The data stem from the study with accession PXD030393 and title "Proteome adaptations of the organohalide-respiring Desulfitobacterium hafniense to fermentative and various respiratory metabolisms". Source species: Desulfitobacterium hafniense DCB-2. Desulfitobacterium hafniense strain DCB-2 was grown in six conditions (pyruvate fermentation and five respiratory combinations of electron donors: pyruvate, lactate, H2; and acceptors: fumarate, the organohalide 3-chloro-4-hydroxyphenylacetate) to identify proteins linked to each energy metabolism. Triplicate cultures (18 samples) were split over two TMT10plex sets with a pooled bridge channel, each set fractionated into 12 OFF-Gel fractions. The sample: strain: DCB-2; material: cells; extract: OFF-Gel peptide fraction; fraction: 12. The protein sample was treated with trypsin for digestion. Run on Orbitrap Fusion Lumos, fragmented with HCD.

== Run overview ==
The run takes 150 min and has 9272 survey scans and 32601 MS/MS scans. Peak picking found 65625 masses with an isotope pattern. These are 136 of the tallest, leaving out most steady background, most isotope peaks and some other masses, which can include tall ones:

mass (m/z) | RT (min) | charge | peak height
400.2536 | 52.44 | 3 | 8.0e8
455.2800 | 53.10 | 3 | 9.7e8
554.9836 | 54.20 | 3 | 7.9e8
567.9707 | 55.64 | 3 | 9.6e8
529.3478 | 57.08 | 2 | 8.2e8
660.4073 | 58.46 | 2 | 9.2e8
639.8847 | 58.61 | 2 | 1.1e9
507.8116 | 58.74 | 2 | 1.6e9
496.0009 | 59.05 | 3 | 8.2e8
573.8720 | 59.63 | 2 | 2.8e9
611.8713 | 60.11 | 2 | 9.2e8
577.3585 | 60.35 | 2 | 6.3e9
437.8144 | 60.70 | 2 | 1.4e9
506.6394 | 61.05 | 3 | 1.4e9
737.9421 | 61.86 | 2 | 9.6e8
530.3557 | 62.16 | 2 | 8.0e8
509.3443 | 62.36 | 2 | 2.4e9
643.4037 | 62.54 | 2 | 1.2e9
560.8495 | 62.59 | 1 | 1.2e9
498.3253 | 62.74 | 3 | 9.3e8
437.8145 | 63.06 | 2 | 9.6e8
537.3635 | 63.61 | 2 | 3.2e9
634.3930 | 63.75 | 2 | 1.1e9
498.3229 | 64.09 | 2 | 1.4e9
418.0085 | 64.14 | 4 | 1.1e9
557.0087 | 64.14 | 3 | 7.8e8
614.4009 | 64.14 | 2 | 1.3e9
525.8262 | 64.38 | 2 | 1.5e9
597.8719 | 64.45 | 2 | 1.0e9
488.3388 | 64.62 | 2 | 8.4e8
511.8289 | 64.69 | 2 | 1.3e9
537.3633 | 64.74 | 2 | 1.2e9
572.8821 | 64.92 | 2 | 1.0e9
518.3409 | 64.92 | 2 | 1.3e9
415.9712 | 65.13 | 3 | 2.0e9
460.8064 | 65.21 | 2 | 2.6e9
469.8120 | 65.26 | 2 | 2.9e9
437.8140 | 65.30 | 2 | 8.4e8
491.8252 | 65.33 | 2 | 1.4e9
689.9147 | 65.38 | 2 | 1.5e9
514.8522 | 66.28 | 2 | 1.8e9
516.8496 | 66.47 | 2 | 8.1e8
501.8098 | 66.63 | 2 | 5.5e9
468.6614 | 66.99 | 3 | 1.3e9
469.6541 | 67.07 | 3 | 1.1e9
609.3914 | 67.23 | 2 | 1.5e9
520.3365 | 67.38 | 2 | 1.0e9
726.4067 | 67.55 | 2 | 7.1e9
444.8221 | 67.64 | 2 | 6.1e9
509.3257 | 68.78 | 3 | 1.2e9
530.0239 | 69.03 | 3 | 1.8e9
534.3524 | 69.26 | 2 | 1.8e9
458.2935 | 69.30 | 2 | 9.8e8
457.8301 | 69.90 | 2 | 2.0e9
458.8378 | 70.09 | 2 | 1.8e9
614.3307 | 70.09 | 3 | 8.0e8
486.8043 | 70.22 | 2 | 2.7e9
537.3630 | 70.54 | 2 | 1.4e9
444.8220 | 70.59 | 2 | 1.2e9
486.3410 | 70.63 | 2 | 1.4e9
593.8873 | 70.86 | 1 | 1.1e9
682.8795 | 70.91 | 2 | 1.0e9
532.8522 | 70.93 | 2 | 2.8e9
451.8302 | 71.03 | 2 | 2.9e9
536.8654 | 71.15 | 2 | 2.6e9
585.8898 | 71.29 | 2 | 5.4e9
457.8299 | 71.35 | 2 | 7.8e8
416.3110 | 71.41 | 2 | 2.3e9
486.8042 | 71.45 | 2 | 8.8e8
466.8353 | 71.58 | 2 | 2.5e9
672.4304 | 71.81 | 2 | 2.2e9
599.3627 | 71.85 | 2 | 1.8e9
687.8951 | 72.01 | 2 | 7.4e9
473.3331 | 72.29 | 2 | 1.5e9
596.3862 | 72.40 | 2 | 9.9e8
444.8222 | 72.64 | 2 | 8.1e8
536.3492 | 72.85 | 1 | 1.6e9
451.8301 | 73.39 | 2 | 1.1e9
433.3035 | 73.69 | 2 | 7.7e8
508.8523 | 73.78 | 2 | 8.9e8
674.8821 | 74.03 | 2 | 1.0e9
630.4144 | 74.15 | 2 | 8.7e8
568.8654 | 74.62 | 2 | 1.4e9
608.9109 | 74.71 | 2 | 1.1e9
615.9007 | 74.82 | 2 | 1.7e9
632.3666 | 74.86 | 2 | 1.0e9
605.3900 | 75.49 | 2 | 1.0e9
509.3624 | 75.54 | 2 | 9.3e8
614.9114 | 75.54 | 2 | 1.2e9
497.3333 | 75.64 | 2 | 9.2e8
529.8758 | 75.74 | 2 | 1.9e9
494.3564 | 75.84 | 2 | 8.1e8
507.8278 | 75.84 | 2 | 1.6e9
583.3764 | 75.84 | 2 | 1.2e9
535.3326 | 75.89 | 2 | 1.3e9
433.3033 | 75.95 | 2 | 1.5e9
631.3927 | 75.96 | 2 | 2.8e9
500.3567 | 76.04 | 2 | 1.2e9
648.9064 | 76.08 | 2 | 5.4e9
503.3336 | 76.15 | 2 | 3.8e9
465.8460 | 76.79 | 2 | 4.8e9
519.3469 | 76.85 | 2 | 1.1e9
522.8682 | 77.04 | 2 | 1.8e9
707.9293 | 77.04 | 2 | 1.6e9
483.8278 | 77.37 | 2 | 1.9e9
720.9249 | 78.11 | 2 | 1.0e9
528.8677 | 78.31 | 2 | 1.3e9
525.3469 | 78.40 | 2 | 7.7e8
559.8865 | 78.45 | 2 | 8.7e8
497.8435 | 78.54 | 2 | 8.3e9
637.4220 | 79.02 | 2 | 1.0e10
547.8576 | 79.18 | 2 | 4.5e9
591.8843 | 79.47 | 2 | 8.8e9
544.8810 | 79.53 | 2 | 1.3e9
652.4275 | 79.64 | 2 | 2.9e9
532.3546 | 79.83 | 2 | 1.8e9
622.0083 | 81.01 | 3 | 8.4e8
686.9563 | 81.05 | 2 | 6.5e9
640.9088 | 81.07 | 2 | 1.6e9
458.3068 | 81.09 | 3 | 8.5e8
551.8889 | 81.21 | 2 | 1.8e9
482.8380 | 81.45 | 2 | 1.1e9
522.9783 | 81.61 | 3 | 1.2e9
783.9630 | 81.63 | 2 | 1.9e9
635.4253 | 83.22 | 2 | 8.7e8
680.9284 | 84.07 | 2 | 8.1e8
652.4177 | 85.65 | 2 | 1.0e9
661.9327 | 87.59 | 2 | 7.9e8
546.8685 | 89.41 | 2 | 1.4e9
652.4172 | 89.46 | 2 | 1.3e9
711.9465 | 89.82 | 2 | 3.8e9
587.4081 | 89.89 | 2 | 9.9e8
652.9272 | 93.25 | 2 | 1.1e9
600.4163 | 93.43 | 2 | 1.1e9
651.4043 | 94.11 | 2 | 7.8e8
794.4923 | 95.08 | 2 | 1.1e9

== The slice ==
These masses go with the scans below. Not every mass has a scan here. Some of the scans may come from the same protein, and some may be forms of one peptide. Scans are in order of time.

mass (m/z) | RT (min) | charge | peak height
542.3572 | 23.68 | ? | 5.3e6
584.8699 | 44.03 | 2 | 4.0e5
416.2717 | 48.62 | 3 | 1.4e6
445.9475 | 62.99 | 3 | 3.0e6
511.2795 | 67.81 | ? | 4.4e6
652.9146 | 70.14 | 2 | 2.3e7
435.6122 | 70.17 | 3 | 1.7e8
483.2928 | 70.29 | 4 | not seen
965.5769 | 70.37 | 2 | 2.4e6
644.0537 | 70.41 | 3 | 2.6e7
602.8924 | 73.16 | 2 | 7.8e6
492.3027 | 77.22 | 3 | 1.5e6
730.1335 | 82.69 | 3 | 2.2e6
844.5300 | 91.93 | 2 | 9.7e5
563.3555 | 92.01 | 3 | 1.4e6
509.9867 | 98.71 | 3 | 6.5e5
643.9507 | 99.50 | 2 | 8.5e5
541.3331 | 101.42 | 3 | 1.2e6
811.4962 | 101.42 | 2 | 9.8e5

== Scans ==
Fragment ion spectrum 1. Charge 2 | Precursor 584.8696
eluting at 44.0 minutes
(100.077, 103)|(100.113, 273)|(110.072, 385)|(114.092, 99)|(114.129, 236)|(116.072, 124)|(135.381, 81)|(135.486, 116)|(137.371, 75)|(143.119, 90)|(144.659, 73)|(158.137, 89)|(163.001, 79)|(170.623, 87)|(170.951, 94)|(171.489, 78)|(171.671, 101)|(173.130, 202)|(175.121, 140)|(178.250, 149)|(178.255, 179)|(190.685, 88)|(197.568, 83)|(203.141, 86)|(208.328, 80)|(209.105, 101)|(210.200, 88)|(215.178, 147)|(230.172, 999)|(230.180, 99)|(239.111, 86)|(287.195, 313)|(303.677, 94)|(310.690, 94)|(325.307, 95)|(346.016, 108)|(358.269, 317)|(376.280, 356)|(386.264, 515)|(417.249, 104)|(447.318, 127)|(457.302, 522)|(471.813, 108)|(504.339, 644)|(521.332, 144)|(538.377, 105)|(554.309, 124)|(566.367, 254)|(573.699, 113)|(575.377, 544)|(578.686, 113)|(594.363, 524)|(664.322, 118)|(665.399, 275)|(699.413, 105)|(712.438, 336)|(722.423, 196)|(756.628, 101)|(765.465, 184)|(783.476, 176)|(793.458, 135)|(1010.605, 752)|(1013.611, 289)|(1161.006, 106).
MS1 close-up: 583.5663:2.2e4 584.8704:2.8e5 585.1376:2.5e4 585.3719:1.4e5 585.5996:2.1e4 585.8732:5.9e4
Identified fragments: 376.280 is y1 +K(tmt); 447.318 is y2 +A; 504.339 is y3 +G; 575.377 is y4 +A; 712.438 is y5 +H; 783.476 is y6 +A; 287.195 is b1 +(tmt)-G; 386.264 is b2 +V; 457.302 is b3 +A; 594.363 is b4 +H; 665.399 is b5 +A; 722.423 is b6 +G; 793.458 is b7 +A; 358.269 is a2; 566.367 is a4; 765.465 is a7; 209.105 is AH internal; 110.072 is imm. H; 230.172 is tag ion
Ranked matches: {"(tmt)-GVAHAGAK(tmt)": "confident"}
Protein: Probable septum site-determining protein MinC (minC, B8FUT2)

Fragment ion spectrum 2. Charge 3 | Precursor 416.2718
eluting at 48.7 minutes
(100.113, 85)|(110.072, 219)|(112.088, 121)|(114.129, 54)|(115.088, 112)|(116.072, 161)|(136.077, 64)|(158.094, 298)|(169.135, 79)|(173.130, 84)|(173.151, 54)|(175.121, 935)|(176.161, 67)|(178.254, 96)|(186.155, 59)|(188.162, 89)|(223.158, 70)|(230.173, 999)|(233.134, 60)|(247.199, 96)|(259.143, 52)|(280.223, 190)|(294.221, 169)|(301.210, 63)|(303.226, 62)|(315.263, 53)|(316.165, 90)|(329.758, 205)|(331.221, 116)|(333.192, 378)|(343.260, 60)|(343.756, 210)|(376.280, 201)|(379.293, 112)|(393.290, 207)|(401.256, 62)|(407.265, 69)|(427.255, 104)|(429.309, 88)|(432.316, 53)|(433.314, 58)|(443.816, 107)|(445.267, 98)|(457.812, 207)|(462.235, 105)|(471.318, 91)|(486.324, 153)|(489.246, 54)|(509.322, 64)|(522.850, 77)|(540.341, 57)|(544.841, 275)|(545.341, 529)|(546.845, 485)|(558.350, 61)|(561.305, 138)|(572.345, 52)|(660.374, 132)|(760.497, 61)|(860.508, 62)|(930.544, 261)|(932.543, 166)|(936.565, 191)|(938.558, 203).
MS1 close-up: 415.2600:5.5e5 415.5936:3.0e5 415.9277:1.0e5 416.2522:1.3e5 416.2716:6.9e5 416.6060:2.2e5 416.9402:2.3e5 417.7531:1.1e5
Identified fragments: 175.121 is y1 +R; 333.192 is y3 +GT; 462.235 is y4 +E; 561.305 is y5 +V; 660.374 is y6 +V; 294.221 is b1^2 +(tmt)-K(tmt); 343.756 is b2^2 +V; 393.290 is b3^2 +V; 457.812 is b4^2 +E; 486.324 is b5^2 +G; 158.094 is y1-NH3; 259.143 is y2-NH3; 316.165 is y3-NH3; 112.088 is imm. R-NH3; 230.173 is tag ion
Ranked matches: {"(tmt)-K(tmt)VVEGTR": "confident"}
Protein: Large ribosomal subunit protein bL19 (rplS, B8FRL1)

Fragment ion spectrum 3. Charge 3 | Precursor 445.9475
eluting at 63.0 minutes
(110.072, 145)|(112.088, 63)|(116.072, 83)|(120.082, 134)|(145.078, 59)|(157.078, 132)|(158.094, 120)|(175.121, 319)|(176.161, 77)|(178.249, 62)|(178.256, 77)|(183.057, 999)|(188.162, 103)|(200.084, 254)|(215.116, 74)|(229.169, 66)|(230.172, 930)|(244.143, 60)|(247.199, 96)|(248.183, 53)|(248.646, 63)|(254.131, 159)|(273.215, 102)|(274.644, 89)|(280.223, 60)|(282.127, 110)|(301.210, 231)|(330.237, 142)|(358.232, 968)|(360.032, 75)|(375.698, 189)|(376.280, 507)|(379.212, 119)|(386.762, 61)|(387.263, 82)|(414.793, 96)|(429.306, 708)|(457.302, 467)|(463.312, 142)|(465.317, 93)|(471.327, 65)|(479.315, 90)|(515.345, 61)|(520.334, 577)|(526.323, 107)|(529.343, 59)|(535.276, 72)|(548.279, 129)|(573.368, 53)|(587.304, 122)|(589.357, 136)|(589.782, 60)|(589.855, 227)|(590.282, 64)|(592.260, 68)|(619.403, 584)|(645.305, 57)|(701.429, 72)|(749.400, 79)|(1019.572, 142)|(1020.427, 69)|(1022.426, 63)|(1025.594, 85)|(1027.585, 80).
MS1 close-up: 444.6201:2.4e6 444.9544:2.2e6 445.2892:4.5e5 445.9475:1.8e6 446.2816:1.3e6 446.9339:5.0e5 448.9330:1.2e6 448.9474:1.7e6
Identified fragments: 175.121 is y1 +R; 379.212 is y3 +FG; 749.400 is y6 +LQE; 414.793 is b3^2 +(tmt)-K(tmt)LQ; 479.315 is b4^2 +E; 158.094 is y1-NH3; 215.116 is y2-NH3; 112.088 is imm. R-NH3; 120.082 is imm. F; 230.172 is tag ion
Ranked matches: {"(tmt)-K(tmt)LQEFGR": "possible"}
Protein: Chromosome segregation ATPase-like protein (Dhaf_0670, B8FVU9), if the peptide is right

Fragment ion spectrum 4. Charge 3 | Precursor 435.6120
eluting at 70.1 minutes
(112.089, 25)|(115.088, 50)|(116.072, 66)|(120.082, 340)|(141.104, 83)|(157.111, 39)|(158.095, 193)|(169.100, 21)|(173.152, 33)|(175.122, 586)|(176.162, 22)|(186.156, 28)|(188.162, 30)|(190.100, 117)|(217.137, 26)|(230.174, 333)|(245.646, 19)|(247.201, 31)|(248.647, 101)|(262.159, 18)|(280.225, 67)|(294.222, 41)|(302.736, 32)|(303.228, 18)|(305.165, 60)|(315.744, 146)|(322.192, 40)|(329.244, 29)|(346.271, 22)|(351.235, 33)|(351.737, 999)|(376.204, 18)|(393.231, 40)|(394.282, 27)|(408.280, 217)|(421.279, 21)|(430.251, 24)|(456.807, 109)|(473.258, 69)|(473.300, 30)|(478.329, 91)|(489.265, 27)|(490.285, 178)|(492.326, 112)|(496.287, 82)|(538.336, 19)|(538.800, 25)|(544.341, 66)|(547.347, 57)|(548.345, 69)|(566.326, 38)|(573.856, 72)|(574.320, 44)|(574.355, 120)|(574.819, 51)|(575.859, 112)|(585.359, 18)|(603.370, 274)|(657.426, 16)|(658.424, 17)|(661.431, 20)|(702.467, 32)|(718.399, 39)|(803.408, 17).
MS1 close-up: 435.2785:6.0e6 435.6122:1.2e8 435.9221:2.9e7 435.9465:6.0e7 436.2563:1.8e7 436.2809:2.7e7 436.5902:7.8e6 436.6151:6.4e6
Identified fragments: 175.122 is y1 +R; 322.192 is y2 +F; 393.231 is y3 +A; 490.285 is y4 +P; 245.646 is y4^2; 603.370 is y5 +L; 718.399 is y6 +D; 294.222 is b1^2 +(tmt)-K(tmt); 702.467 is b2 +D; 351.737 is b2^2; 408.280 is b3^2 +L; 456.807 is b4^2 +P; 492.326 is b5^2 +A; 157.111 is y1-H2O; 158.095 is y1-NH3; 305.165 is y2-NH3; 376.204 is y3-NH3; 473.258 is y4-NH3; 141.104 is PA-CO internal; 169.100 is PA internal; 112.089 is imm. R-NH3; 120.082 is imm. F; 230.174 is tag ion
Ranked matches: {"(tmt)-K(tmt)DLPAFR": "confident"}
Protein: Large ribosomal subunit protein bL19 (rplS, B8FRL1)

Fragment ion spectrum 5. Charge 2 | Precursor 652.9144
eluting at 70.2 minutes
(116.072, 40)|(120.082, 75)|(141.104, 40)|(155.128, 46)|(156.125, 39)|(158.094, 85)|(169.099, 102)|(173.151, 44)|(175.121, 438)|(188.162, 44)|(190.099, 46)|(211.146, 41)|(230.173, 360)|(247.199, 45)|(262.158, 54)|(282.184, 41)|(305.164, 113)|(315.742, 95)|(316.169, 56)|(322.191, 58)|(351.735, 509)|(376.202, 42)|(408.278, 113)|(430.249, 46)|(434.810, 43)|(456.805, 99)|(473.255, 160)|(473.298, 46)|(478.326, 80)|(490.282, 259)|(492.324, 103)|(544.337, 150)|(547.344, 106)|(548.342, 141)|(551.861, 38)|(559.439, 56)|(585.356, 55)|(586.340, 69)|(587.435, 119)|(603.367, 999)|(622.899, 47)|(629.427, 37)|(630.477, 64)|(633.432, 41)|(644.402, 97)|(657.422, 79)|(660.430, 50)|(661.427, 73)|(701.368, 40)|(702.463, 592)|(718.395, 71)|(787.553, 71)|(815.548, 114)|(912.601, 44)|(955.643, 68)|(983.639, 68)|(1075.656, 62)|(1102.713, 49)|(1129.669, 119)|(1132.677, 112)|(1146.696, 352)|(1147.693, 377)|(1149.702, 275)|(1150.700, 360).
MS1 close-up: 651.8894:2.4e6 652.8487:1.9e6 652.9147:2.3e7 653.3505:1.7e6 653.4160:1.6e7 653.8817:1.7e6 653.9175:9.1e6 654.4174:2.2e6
Same neutral mass as scan 4, in a different charge state and at about the same time. The peaks in common include scan 4's b2, b4^2, b5^2, y1, y2, y4, y5 and y6.
Identified fragments: 175.121 is y1 +R; 322.191 is y2 +F; 490.282 is y4 +PA; 603.367 is y5 +L; 718.395 is y6 +D; 587.435 is b1 +(tmt)-K(tmt); 702.463 is b2 +D; 815.548 is b3 +L; 912.601 is b4 +P; 456.805 is b4^2; 983.639 is b5 +A; 492.324 is b5^2; 158.094 is y1-NH3; 305.164 is y2-NH3; 376.202 is y3-NH3; 473.255 is y4-NH3; 586.340 is y5-NH3; 701.368 is y6-NH3; 559.439 is a1; 787.553 is a3; 955.643 is a5; 644.402 is parent-NH3^2; 141.104 is PA-CO internal; 169.099 is PA internal; 211.146 is LP internal; 282.184 is LPA internal; 316.169 is PAF internal; 120.082 is imm. F; 230.173 is tag ion
Ranked matches: {"(tmt)-K(tmt)DLPAFR": "confident"}
Protein: Large ribosomal subunit protein bL19 (rplS, B8FRL1)

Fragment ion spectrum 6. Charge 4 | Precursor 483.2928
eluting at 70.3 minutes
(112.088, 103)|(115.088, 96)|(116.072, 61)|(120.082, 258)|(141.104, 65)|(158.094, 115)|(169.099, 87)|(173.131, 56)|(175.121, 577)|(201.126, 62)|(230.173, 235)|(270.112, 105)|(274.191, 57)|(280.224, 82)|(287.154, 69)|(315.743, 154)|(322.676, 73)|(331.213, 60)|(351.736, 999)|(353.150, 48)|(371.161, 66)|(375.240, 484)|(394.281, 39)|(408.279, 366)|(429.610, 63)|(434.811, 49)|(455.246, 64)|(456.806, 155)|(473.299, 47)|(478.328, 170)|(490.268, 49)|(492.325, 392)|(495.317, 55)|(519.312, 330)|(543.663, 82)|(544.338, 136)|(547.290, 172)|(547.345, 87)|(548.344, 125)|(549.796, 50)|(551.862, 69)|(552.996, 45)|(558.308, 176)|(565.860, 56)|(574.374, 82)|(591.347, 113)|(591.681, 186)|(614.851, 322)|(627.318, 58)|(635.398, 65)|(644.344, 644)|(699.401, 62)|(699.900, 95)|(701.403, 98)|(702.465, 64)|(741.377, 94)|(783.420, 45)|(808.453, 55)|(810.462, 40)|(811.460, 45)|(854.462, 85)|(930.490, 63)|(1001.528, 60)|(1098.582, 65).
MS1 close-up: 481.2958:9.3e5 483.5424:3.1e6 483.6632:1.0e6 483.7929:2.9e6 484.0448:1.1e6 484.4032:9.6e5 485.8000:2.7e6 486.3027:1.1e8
Compared with scan 5, the neutral mass is about 625.33 Da heavier. The peaks in common include that scan's b2, b4^2, b5^2 and y1.
Identified fragments: 175.121 is y1 +R; 274.191 is y2 +V; 375.240 is y3 +T; 490.268 is y4 +D; 547.290 is y5 +G; 644.344 is y6 +P; 322.676 is y6^2; 558.308 is y10^2; 614.851 is y11^2 +L; 702.465 is b2 +(tmt)-K(tmt)D; 351.736 is b2^2; 408.279 is b3^2 +L; 456.806 is b4^2 +P; 492.325 is b5^2 +A; 565.860 is b6^2 +F; 429.610 is b7^3 +R; 519.312 is b10^3 +PGD; 552.996 is b11^3 +T; 158.094 is y1-NH3; 627.318 is y6-NH3; 783.420 is y7-NH3; 930.490 is y8-NH3; 1001.528 is y9-NH3; 1098.582 is y10-NH3; 549.796 is y10-NH3^2; 635.398 is b7-NH3^2; 141.104 is PA-CO internal; 169.099 is PA internal; 173.131 is TV-CO internal; 201.126 is TV internal; 270.112 is PGD internal; 371.161 is PGDT internal; 112.088 is imm. R-NH3; 120.082 is imm. F; 230.173 is tag ion
Ranked matches: {"(tmt)-K(tmt)DLPAFRPGDTVR": "confident"}
Protein: Large ribosomal subunit protein bL19 (rplS, B8FRL1)

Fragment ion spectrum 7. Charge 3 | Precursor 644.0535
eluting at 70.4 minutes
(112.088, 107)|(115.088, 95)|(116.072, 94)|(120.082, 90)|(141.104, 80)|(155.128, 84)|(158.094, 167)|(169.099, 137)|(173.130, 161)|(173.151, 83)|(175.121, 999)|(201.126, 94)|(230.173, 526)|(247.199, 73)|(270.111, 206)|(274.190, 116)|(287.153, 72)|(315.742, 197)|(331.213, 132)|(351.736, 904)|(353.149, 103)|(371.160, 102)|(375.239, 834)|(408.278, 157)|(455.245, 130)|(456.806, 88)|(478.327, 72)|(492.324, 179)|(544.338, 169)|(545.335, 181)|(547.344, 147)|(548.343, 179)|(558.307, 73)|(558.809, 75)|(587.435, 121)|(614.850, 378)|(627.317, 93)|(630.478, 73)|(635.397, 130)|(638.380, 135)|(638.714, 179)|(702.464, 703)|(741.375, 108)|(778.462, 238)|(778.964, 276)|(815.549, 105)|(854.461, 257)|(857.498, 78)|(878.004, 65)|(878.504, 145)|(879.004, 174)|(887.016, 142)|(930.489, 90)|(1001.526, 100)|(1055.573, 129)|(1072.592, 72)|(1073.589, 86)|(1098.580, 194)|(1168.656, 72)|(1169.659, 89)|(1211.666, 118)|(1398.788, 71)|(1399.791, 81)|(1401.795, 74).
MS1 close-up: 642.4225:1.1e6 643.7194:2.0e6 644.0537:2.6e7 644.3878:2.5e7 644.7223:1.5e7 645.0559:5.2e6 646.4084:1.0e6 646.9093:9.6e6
The same neutral mass as scan 6, in a different charge state and at about the same time. The peaks in common include scan 6's b3^2, b4^2, b5^2, y1, y2, y3, y10^2 and y11^2.
Identified fragments: 175.121 is y1 +R; 274.190 is y2 +V; 375.239 is y3 +T; 558.307 is y10^2; 614.850 is y11^2 +L; 587.435 is b1 +(tmt)-K(tmt); 702.464 is b2 +D; 351.736 is b2^2; 815.549 is b3 +L; 408.278 is b3^2; 456.806 is b4^2 +P; 492.324 is b5^2 +A; 778.462 is b10^2; 158.094 is y1-NH3; 627.317 is y6-NH3; 930.489 is y8-NH3; 1001.526 is y9-NH3; 1098.580 is y10-NH3; 1211.666 is y11-NH3; 635.397 is b7-NH3^2; 638.380 is parent-NH3^3; 141.104 is PA-CO internal; 169.099 is PA internal; 173.130 is TV-CO internal; 201.126 is TV internal; 270.111 is PGD internal; 371.160 is PGDT internal; 112.088 is imm. R-NH3; 120.082 is imm. F; 230.173 is tag ion; 558.809 is y10^2 13C; 638.714 is parent-NH3^3 13C; 778.964 is b10^2 13C
Ranked matches: {"(tmt)-K(tmt)DLPAFRPGDTVR": "confident"}
Protein: Large ribosomal subunit protein bL19 (rplS, B8FRL1)

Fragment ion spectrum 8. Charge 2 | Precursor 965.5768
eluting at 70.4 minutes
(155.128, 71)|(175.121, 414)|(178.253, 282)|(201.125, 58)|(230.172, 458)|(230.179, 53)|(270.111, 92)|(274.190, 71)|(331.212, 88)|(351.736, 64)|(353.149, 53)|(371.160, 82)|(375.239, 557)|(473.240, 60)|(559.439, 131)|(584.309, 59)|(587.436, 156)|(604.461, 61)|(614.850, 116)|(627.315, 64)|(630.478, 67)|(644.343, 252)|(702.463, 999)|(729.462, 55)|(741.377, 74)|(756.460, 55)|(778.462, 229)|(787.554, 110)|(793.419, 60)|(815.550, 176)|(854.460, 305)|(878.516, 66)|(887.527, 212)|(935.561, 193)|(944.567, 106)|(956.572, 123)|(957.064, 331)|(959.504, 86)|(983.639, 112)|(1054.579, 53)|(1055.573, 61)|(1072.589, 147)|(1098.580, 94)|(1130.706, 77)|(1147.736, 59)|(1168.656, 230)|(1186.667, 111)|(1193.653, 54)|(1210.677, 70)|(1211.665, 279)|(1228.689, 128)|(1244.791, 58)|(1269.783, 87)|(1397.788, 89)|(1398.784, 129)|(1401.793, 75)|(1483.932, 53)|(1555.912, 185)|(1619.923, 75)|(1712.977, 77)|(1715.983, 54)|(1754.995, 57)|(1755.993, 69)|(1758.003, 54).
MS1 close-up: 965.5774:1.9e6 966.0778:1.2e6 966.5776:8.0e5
The same neutral mass as scan 7, in a different charge state and at about the same time. The peaks in common include that scan's b1, b2, b3, b10^2, y1, y2, y3 and y11^2.
Identified fragments: 175.121 is y1 +R; 274.190 is y2 +V; 375.239 is y3 +T; 644.343 is y6 +PGD; 1228.689 is y11; 614.850 is y11^2; 587.436 is b1 +(tmt)-K(tmt); 702.463 is b2 +D; 815.550 is b3 +L; 983.639 is b5 +PA; 1130.706 is b6 +F; 1555.912 is b10; 778.462 is b10^2; 878.516 is b12^2 +TV; 473.240 is y4-NH3; 627.315 is y6-NH3; 1098.580 is y10-NH3; 1210.677 is y11-H2O; 1211.665 is y11-NH3; 1269.783 is b7-NH3; 559.439 is a1; 787.554 is a3; 956.572 is parent-H2O^2; 957.064 is parent-NH3^2; 201.125 is TV internal; 270.111 is PGD internal; 371.160 is PGDT internal; 230.172 is tag ion
Ranked matches: {"(tmt)-K(tmt)DLPAFRPGDTVR": "confident"}
Protein: Large ribosomal subunit protein bL19 (rplS, B8FRL1)

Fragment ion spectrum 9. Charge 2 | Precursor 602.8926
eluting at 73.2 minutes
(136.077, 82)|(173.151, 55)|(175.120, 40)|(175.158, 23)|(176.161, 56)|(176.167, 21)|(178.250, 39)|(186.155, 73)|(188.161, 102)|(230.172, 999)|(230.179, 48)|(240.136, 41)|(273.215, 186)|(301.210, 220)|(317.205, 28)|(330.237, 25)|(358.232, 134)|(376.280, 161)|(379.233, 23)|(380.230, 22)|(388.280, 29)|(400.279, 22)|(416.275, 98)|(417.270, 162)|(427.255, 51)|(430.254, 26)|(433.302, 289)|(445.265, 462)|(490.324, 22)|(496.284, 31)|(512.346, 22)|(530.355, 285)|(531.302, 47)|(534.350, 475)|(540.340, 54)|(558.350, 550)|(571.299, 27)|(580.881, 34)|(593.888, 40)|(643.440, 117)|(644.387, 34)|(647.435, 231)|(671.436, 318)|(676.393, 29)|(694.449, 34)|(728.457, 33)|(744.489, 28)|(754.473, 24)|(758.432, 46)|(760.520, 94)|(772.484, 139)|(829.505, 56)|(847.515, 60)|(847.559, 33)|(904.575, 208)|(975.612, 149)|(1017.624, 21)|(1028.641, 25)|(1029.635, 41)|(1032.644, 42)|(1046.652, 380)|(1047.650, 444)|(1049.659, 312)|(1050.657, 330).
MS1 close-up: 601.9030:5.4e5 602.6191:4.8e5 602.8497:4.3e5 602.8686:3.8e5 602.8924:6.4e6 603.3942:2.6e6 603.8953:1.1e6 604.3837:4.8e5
Identified fragments: 376.280 is y1 +K(tmt); 433.302 is y2 +G; 534.350 is y3 +T; 647.435 is y4 +I; 760.520 is y5 +L; 847.559 is y6 +S; 904.575 is y7 +G; 301.210 is b1 +(tmt)-A; 358.232 is b2 +G; 445.265 is b3 +S; 558.350 is b4 +L; 671.436 is b5 +I; 772.484 is b6 +T; 829.505 is b7 +G; 416.275 is y2-NH3; 427.255 is b3-H2O; 540.340 is b4-H2O; 754.473 is b6-H2O; 273.215 is a1; 330.237 is a2; 417.270 is a3; 530.355 is a4; 643.440 is a5; 744.489 is a6; 593.888 is parent-H2O^2; 230.172 is tag ion
Ranked matches: {"(tmt)-AGSLITGK(tmt)": "confident"}
Protein: Type I restriction enzyme endonuclease subunit (Dhaf_3955, B8FSI0)

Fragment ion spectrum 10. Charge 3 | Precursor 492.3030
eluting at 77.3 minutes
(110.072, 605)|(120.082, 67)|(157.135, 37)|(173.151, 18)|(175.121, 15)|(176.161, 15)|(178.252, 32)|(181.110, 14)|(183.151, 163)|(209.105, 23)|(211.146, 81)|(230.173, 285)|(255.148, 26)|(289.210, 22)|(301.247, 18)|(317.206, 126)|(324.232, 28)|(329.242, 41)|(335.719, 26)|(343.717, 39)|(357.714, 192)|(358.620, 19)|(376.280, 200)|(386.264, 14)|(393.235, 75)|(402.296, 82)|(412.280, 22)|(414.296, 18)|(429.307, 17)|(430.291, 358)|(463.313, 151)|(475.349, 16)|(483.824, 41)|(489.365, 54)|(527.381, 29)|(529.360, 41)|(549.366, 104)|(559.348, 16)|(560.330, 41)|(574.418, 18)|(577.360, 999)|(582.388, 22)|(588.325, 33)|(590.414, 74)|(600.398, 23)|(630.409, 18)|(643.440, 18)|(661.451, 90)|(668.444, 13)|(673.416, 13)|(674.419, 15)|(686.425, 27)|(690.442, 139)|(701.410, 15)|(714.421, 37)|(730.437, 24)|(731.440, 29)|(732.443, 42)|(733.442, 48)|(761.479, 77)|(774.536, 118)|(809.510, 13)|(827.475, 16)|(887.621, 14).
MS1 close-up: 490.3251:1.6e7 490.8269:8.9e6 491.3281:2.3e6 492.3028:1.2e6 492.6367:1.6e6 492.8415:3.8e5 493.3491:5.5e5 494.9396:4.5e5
Identified fragments: 376.280 is y1 +K(tmt); 463.313 is y2 +S; 690.442 is y4 +LN; 761.479 is y5 +A; 317.206 is b1 +(tmt)-S; 430.291 is b2 +I; 577.360 is b3 +F; 714.421 is b4 +H; 357.714 is b4^2; 393.235 is b5^2 +A; 560.330 is y3-NH3; 673.416 is y4-NH3; 412.280 is b2-H2O; 559.348 is b3-H2O; 289.210 is a1; 402.296 is a2; 549.366 is a3; 686.425 is a4; 181.110 is HA-CO internal; 209.105 is HA internal; 110.072 is imm. H; 120.082 is imm. F; 230.173 is tag ion
Ranked matches: {"(tmt)-SIFHALNSK(tmt)": "confident"}
Protein: Probable butyrate kinase (buk, B8FQA1)

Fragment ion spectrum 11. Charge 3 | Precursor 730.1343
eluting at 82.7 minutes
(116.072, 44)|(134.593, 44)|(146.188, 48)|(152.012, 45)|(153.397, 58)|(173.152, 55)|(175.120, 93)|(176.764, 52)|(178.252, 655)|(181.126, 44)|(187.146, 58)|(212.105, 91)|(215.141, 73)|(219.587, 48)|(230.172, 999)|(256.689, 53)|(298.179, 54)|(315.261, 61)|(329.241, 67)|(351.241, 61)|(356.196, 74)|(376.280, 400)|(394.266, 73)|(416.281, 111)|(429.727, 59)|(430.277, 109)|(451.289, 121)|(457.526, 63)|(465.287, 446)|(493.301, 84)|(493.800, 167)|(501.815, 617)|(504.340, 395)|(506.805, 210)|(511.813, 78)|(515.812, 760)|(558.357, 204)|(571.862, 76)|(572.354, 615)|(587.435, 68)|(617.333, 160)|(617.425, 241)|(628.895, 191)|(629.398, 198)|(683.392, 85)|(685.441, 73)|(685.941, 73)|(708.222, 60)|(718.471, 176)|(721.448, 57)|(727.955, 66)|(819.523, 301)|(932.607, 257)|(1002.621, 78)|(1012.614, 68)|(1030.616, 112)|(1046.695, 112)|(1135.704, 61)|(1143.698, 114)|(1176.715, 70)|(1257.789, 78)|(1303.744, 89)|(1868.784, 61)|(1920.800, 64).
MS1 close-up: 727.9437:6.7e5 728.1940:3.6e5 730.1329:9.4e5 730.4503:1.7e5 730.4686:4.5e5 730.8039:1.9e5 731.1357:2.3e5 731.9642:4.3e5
Identified fragments: 376.280 is y1 +K(tmt); 504.340 is y2 +Q; 617.425 is y3 +I; 718.471 is y4 +T; 819.523 is y5 +T; 932.607 is y6 +I; 587.435 is b1 +(tmt)-K(tmt); 351.241 is b2^2 +N; 465.287 is b4^2 +NN; 1030.616 is b5 +T; 515.812 is b5^2; 1143.698 is b6 +I; 572.354 is b6^2; 628.895 is b7^2 +I; 685.441 is b8^2 +I; 1012.614 is b5-H2O; 506.805 is b5-H2O^2; 1002.621 is a5; 187.146 is TI-CO internal; 215.141 is TI internal; 230.172 is tag ion; 629.398 is b7^2 13C; 685.941 is b8^2 13C
Ranked matches: {"(tmt)-K(tmt)NNNTIIITTIQK(tmt)": "confident"}
Protein: Type I restriction enzyme endonuclease subunit (Dhaf_3955, B8FSI0)

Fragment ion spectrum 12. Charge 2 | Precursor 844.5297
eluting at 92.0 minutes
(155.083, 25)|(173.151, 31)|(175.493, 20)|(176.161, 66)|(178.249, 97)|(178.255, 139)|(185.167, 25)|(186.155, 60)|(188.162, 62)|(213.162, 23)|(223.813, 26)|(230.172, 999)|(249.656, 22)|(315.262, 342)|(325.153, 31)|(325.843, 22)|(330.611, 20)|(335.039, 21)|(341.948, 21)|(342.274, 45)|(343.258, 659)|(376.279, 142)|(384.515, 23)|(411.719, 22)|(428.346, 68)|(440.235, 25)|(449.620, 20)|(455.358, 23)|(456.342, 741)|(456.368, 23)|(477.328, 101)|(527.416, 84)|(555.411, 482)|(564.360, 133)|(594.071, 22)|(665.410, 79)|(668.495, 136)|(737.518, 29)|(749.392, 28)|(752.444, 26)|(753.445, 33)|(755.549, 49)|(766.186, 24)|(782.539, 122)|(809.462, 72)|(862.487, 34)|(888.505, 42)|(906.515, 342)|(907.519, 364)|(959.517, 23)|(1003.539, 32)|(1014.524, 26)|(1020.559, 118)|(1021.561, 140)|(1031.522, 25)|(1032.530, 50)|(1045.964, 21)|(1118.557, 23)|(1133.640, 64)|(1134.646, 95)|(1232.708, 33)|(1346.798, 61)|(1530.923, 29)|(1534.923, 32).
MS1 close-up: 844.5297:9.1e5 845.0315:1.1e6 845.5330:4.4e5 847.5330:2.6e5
Identified fragments: 376.279 is y1 +K(tmt); 477.328 is y2 +T; 564.360 is y3 +S; 665.410 is y4 +T; 752.444 is y5 +S; 809.462 is y6 +G; 906.515 is y7 +P; 1020.559 is y8 +N; 1133.640 is y9 +I; 1232.708 is y10 +V; 343.258 is b1 +(tmt)-I; 456.342 is b2 +L; 555.411 is b3 +V; 668.495 is b4 +I; 782.539 is b5 +N; 888.505 is y7-H2O; 1003.539 is y8-NH3; 315.262 is a1; 428.346 is a2; 527.416 is a3; 155.083 is PG internal; 185.167 is LV-CO internal; 213.162 is LV internal; 230.172 is tag ion; 907.519 is y7 13C; 1021.561 is y8 13C
Ranked matches: {"(tmt)-ILVINPGSTSTK(tmt)": "confident"}
Protein: Probable butyrate kinase (buk, B8FQA1)

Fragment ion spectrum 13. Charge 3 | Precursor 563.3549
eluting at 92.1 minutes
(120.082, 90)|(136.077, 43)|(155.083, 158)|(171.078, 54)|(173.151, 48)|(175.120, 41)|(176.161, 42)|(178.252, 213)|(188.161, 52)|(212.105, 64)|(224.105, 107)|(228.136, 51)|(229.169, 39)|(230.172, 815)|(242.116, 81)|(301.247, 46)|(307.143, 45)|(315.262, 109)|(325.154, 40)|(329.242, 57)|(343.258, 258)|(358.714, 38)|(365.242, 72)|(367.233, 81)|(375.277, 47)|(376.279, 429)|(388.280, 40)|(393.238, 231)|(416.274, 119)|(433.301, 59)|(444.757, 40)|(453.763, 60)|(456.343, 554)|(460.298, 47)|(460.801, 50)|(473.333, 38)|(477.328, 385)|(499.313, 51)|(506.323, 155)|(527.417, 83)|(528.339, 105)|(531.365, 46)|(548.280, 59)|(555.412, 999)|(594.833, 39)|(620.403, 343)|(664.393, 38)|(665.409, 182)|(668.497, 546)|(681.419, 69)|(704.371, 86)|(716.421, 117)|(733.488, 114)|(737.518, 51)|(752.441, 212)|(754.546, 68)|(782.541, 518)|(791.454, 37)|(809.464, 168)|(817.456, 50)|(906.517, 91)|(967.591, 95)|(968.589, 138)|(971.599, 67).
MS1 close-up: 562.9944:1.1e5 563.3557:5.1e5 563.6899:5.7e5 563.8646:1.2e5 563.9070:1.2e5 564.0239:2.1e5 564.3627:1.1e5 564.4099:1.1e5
The same neutral mass as scan 12, in a different charge state and at about the same time. Shared peaks include that scan's b4, b5, y1, y2, y4, y5, y6 and y7.
Identified fragments: 376.279 is y1 +K(tmt); 477.328 is y2 +T; 665.409 is y4 +TS; 752.441 is y5 +S; 809.464 is y6 +G; 906.517 is y7 +P; 453.763 is y7^2; 343.258 is b1 +(tmt)-I; 456.343 is b2 +L; 555.412 is b3 +V; 668.497 is b4 +I; 782.541 is b5 +N; 460.298 is y2-NH3; 791.454 is y6-H2O; 444.757 is y7-H2O^2; 664.393 is y11-H2O^2; 315.262 is a1; 527.417 is a3; 754.546 is a5; 155.083 is PG internal; 212.105 is NP internal; 224.105 is PGS-H2O internal; 228.136 is IN internal; 242.116 is PGS internal; 230.172 is tag ion
Ranked matches: {"(tmt)-ILVINPGSTSTK(tmt)": "confident"}
Protein: Probable butyrate kinase (buk, B8FQA1)

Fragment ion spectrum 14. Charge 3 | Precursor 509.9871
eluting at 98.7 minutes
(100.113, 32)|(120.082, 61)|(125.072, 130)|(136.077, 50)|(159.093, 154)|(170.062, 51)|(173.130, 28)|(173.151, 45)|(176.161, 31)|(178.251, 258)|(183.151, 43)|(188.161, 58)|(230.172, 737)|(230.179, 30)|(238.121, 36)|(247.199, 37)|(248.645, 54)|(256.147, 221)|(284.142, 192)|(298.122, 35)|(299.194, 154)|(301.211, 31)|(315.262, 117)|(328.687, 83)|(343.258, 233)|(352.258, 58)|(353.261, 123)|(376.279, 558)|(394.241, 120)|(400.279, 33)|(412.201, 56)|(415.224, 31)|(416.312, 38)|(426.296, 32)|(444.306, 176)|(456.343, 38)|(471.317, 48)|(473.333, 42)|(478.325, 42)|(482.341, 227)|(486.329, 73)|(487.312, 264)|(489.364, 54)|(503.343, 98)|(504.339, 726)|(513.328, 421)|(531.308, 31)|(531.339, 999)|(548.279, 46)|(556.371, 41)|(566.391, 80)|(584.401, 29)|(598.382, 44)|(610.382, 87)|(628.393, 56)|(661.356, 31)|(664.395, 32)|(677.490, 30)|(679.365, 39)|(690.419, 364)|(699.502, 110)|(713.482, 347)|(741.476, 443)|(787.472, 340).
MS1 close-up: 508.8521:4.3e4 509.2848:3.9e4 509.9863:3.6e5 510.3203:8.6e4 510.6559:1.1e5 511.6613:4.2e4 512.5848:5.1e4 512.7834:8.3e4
Identified fragments: 376.279 is y1 +K(tmt); 504.339 is y2 +Q; 690.419 is y3 +W; 787.472 is y4 +P; 394.241 is y4^2; 343.258 is b1 +(tmt)-L; 444.306 is b2 +T; 531.339 is b3 +S; 628.393 is b4 +P; 741.476 is b5 +L; 486.329 is y2-H2O; 487.312 is y2-NH3; 426.296 is b2-H2O; 513.328 is b3-H2O; 610.382 is b4-H2O; 315.262 is a1; 416.312 is a2; 503.343 is a3; 713.482 is a5; 256.147 is PW-CO internal; 284.142 is PW internal; 412.201 is PWQ internal; 159.093 is imm. W; 230.172 is tag ion
Ranked matches: {"(tmt)-LTSPLPWQK(tmt)": "confident"}
Protein: histidine kinase (Dhaf_1865, B8FQL6)

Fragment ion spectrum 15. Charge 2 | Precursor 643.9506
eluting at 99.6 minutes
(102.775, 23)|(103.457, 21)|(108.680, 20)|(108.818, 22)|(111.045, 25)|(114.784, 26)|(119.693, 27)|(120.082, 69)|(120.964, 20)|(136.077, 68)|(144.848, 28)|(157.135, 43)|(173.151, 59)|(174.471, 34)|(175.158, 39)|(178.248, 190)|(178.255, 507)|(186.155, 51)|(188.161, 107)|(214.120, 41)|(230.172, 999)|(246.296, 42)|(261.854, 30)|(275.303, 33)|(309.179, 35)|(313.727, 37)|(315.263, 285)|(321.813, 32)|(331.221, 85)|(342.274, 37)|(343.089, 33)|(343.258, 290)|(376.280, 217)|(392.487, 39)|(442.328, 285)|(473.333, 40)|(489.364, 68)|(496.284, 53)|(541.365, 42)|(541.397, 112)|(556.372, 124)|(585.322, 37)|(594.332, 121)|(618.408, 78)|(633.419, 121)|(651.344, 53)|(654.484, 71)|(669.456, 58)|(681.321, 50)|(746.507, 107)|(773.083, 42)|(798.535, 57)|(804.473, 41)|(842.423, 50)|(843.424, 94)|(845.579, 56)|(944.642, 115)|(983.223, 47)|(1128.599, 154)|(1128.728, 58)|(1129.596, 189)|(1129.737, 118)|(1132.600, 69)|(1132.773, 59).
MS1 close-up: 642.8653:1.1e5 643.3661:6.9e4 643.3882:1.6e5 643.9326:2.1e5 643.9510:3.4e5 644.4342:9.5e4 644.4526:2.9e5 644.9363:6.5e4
Identified fragments: 376.280 is y1 +K(tmt); 489.364 is y2 +L; 633.419 is y4 +GS; 746.507 is y5 +I; 845.579 is y6 +V; 944.642 is y7 +V; 343.258 is b1 +(tmt)-I; 442.328 is b2 +V; 541.397 is b3 +V; 654.484 is b4 +I; 798.535 is b6 +GS; 315.263 is a1; 230.172 is tag ion
Ranked matches: {"(tmt)-IVVIGSLK(tmt)": "confident"}
Protein: Probable septum site-determining protein MinC (minC, B8FUT2)

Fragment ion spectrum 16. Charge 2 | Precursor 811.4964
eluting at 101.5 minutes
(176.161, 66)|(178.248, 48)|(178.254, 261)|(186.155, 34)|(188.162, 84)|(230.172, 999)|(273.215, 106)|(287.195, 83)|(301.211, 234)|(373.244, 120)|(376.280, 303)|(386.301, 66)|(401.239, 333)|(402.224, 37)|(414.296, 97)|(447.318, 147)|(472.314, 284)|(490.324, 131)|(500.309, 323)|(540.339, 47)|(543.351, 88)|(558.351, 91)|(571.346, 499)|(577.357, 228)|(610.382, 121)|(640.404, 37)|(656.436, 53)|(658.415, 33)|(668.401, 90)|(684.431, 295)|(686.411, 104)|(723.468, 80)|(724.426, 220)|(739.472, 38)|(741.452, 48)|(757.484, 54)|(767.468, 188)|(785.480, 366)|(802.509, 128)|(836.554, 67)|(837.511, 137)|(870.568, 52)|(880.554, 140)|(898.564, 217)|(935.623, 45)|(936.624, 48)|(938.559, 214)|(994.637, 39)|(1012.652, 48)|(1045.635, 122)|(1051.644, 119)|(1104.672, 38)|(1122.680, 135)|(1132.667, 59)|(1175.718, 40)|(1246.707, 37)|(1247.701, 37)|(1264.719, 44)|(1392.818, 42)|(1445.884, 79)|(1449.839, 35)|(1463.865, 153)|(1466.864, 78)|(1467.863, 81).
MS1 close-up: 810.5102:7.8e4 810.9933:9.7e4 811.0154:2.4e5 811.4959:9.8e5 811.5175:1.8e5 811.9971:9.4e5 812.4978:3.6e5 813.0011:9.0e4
Identified fragments: 376.280 is y1 +K(tmt); 490.324 is y2 +N; 577.357 is y3 +S; 724.426 is y4 +F; 837.511 is y5 +L; 938.559 is y6 +T; 1051.644 is y7 +L; 1122.680 is y8 +A; 668.401 is y10^2 +NV; 287.195 is b1 +(tmt)-G; 401.239 is b2 +N; 500.309 is b3 +V; 571.346 is b4 +A; 684.431 is b5 +L; 785.480 is b6 +T; 898.564 is b7 +L; 1045.635 is b8 +F; 1132.667 is b9 +S; 1246.707 is b10 +N; 1104.672 is y8-H2O; 767.468 is b6-H2O; 880.554 is b7-H2O; 373.244 is a2; 472.314 is a3; 543.351 is a4; 656.436 is a5; 757.484 is a6; 870.568 is a7; 230.172 is tag ion; 1247.701 is b10 13C
Ranked matches: {"(tmt)-GNVALTLFSNK(tmt)": "confident"}
Protein: Type I restriction enzyme endonuclease subunit (Dhaf_3955, B8FSI0)

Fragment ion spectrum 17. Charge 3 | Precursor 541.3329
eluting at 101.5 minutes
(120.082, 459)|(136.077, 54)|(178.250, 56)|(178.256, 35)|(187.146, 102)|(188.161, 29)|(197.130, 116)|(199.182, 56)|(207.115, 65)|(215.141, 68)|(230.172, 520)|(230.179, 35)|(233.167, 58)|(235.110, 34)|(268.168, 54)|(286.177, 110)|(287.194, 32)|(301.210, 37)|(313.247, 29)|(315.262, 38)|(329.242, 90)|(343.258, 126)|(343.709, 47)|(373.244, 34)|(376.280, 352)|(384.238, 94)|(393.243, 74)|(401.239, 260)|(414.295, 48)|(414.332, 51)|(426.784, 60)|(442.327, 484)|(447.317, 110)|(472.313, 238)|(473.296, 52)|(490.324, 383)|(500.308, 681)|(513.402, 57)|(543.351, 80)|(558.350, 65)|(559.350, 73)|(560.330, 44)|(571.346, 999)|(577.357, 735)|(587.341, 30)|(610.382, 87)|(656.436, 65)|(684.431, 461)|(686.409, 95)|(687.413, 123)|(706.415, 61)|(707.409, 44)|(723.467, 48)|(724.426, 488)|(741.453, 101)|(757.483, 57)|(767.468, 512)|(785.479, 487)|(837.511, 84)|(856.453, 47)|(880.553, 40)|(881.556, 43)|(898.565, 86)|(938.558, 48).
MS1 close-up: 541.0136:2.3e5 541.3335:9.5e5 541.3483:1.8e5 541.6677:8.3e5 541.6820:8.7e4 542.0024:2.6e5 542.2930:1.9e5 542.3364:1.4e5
Same neutral mass as scan 16, at another charge and at about the same time. The peaks in common include scan 16's b6, b7, y1, y2, y3, y4, y5 and y6.
Identified fragments: 376.280 is y1 +K(tmt); 490.324 is y2 +N; 577.357 is y3 +S; 724.426 is y4 +F; 837.511 is y5 +L; 938.558 is y6 +T; 287.194 is b1 +(tmt)-G; 401.239 is b2 +N; 500.308 is b3 +V; 571.346 is b4 +A; 684.431 is b5 +L; 785.479 is b6 +T; 898.565 is b7 +L; 473.296 is y2-NH3; 559.350 is y3-H2O; 560.330 is y3-NH3; 706.415 is y4-H2O; 767.468 is b6-H2O; 880.553 is b7-H2O; 373.244 is a2; 472.313 is a3; 543.351 is a4; 656.436 is a5; 757.483 is a6; 187.146 is LT-CO internal; 197.130 is LT-H2O internal; 207.115 is FS-CO internal; 215.141 is LT internal; 235.110 is FS internal; 268.168 is ALT-H2O internal; 286.177 is ALT internal; 120.082 is imm. F; 230.172 is tag ion; 881.556 is b7-H2O 13C
Ranked matches: {"(tmt)-GNVALTLFSNK(tmt)": "confident"}
Protein: Type I restriction enzyme endonuclease subunit (Dhaf_3955, B8FSI0)

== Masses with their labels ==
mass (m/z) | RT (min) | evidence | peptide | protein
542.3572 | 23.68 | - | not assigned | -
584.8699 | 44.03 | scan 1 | (tmt)-GVAHAGAK(tmt) | minC
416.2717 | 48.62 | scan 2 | (tmt)-K(tmt)VVEGTR | rplS
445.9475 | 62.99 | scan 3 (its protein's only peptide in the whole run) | (tmt)-K(tmt)LQEFGR (uncertain) | Chromosome segregation ATPase-like protein (B8FVU9), if the peptide is right (rests on one peptide)
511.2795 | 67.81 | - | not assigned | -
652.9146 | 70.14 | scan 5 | (tmt)-K(tmt)DLPAFR | rplS
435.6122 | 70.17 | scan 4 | (tmt)-K(tmt)DLPAFR | rplS
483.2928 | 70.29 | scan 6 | (tmt)-K(tmt)DLPAFRPGDTVR | rplS
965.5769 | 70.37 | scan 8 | (tmt)-K(tmt)DLPAFRPGDTVR | rplS
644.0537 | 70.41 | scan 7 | (tmt)-K(tmt)DLPAFRPGDTVR | rplS
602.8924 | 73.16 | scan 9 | (tmt)-AGSLITGK(tmt) | Type I restriction enzyme endonuclease subunit (B8FSI0)
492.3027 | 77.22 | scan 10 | (tmt)-SIFHALNSK(tmt) | buk
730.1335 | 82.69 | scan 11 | (tmt)-K(tmt)NNNTIIITTIQK(tmt) | Type I restriction enzyme endonuclease subunit (B8FSI0)
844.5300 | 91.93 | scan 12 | (tmt)-ILVINPGSTSTK(tmt) | buk
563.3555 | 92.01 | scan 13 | (tmt)-ILVINPGSTSTK(tmt) | buk
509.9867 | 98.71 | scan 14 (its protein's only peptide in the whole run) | (tmt)-LTSPLPWQK(tmt) | histidine kinase (B8FQL6) (rests on one peptide)
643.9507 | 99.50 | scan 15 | (tmt)-IVVIGSLK(tmt) | minC
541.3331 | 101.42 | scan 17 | (tmt)-GNVALTLFSNK(tmt) | Type I restriction enzyme endonuclease subunit (B8FSI0)
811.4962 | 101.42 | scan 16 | (tmt)-GNVALTLFSNK(tmt) | Type I restriction enzyme endonuclease subunit (B8FSI0)

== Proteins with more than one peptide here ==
- Scans 1 and 15: 2 peptides of Probable septum site-determining protein MinC (minC, B8FUT2). These scans cover residues 150-165 of its 228 residues.
- Scans 2, 4, 5, 6, 7 and 8: 3 peptides of Large ribosomal subunit protein bL19 (rplS, B8FRL1). These scans cover residues 14-26 and 30-36 of its 113 residues.
- Scans 9, 11, 16 and 17: 3 peptides of Type I restriction enzyme endonuclease subunit (Dhaf_3955, B8FSI0). These scans cover residues 100-110, 372-384 and 594-601 of its 1042 residues.
- Scans 10, 12 and 13: 2 peptides of Probable butyrate kinase (buk, B8FQA1). These scans cover residues 8-19 and 155-163 of its 362 residues.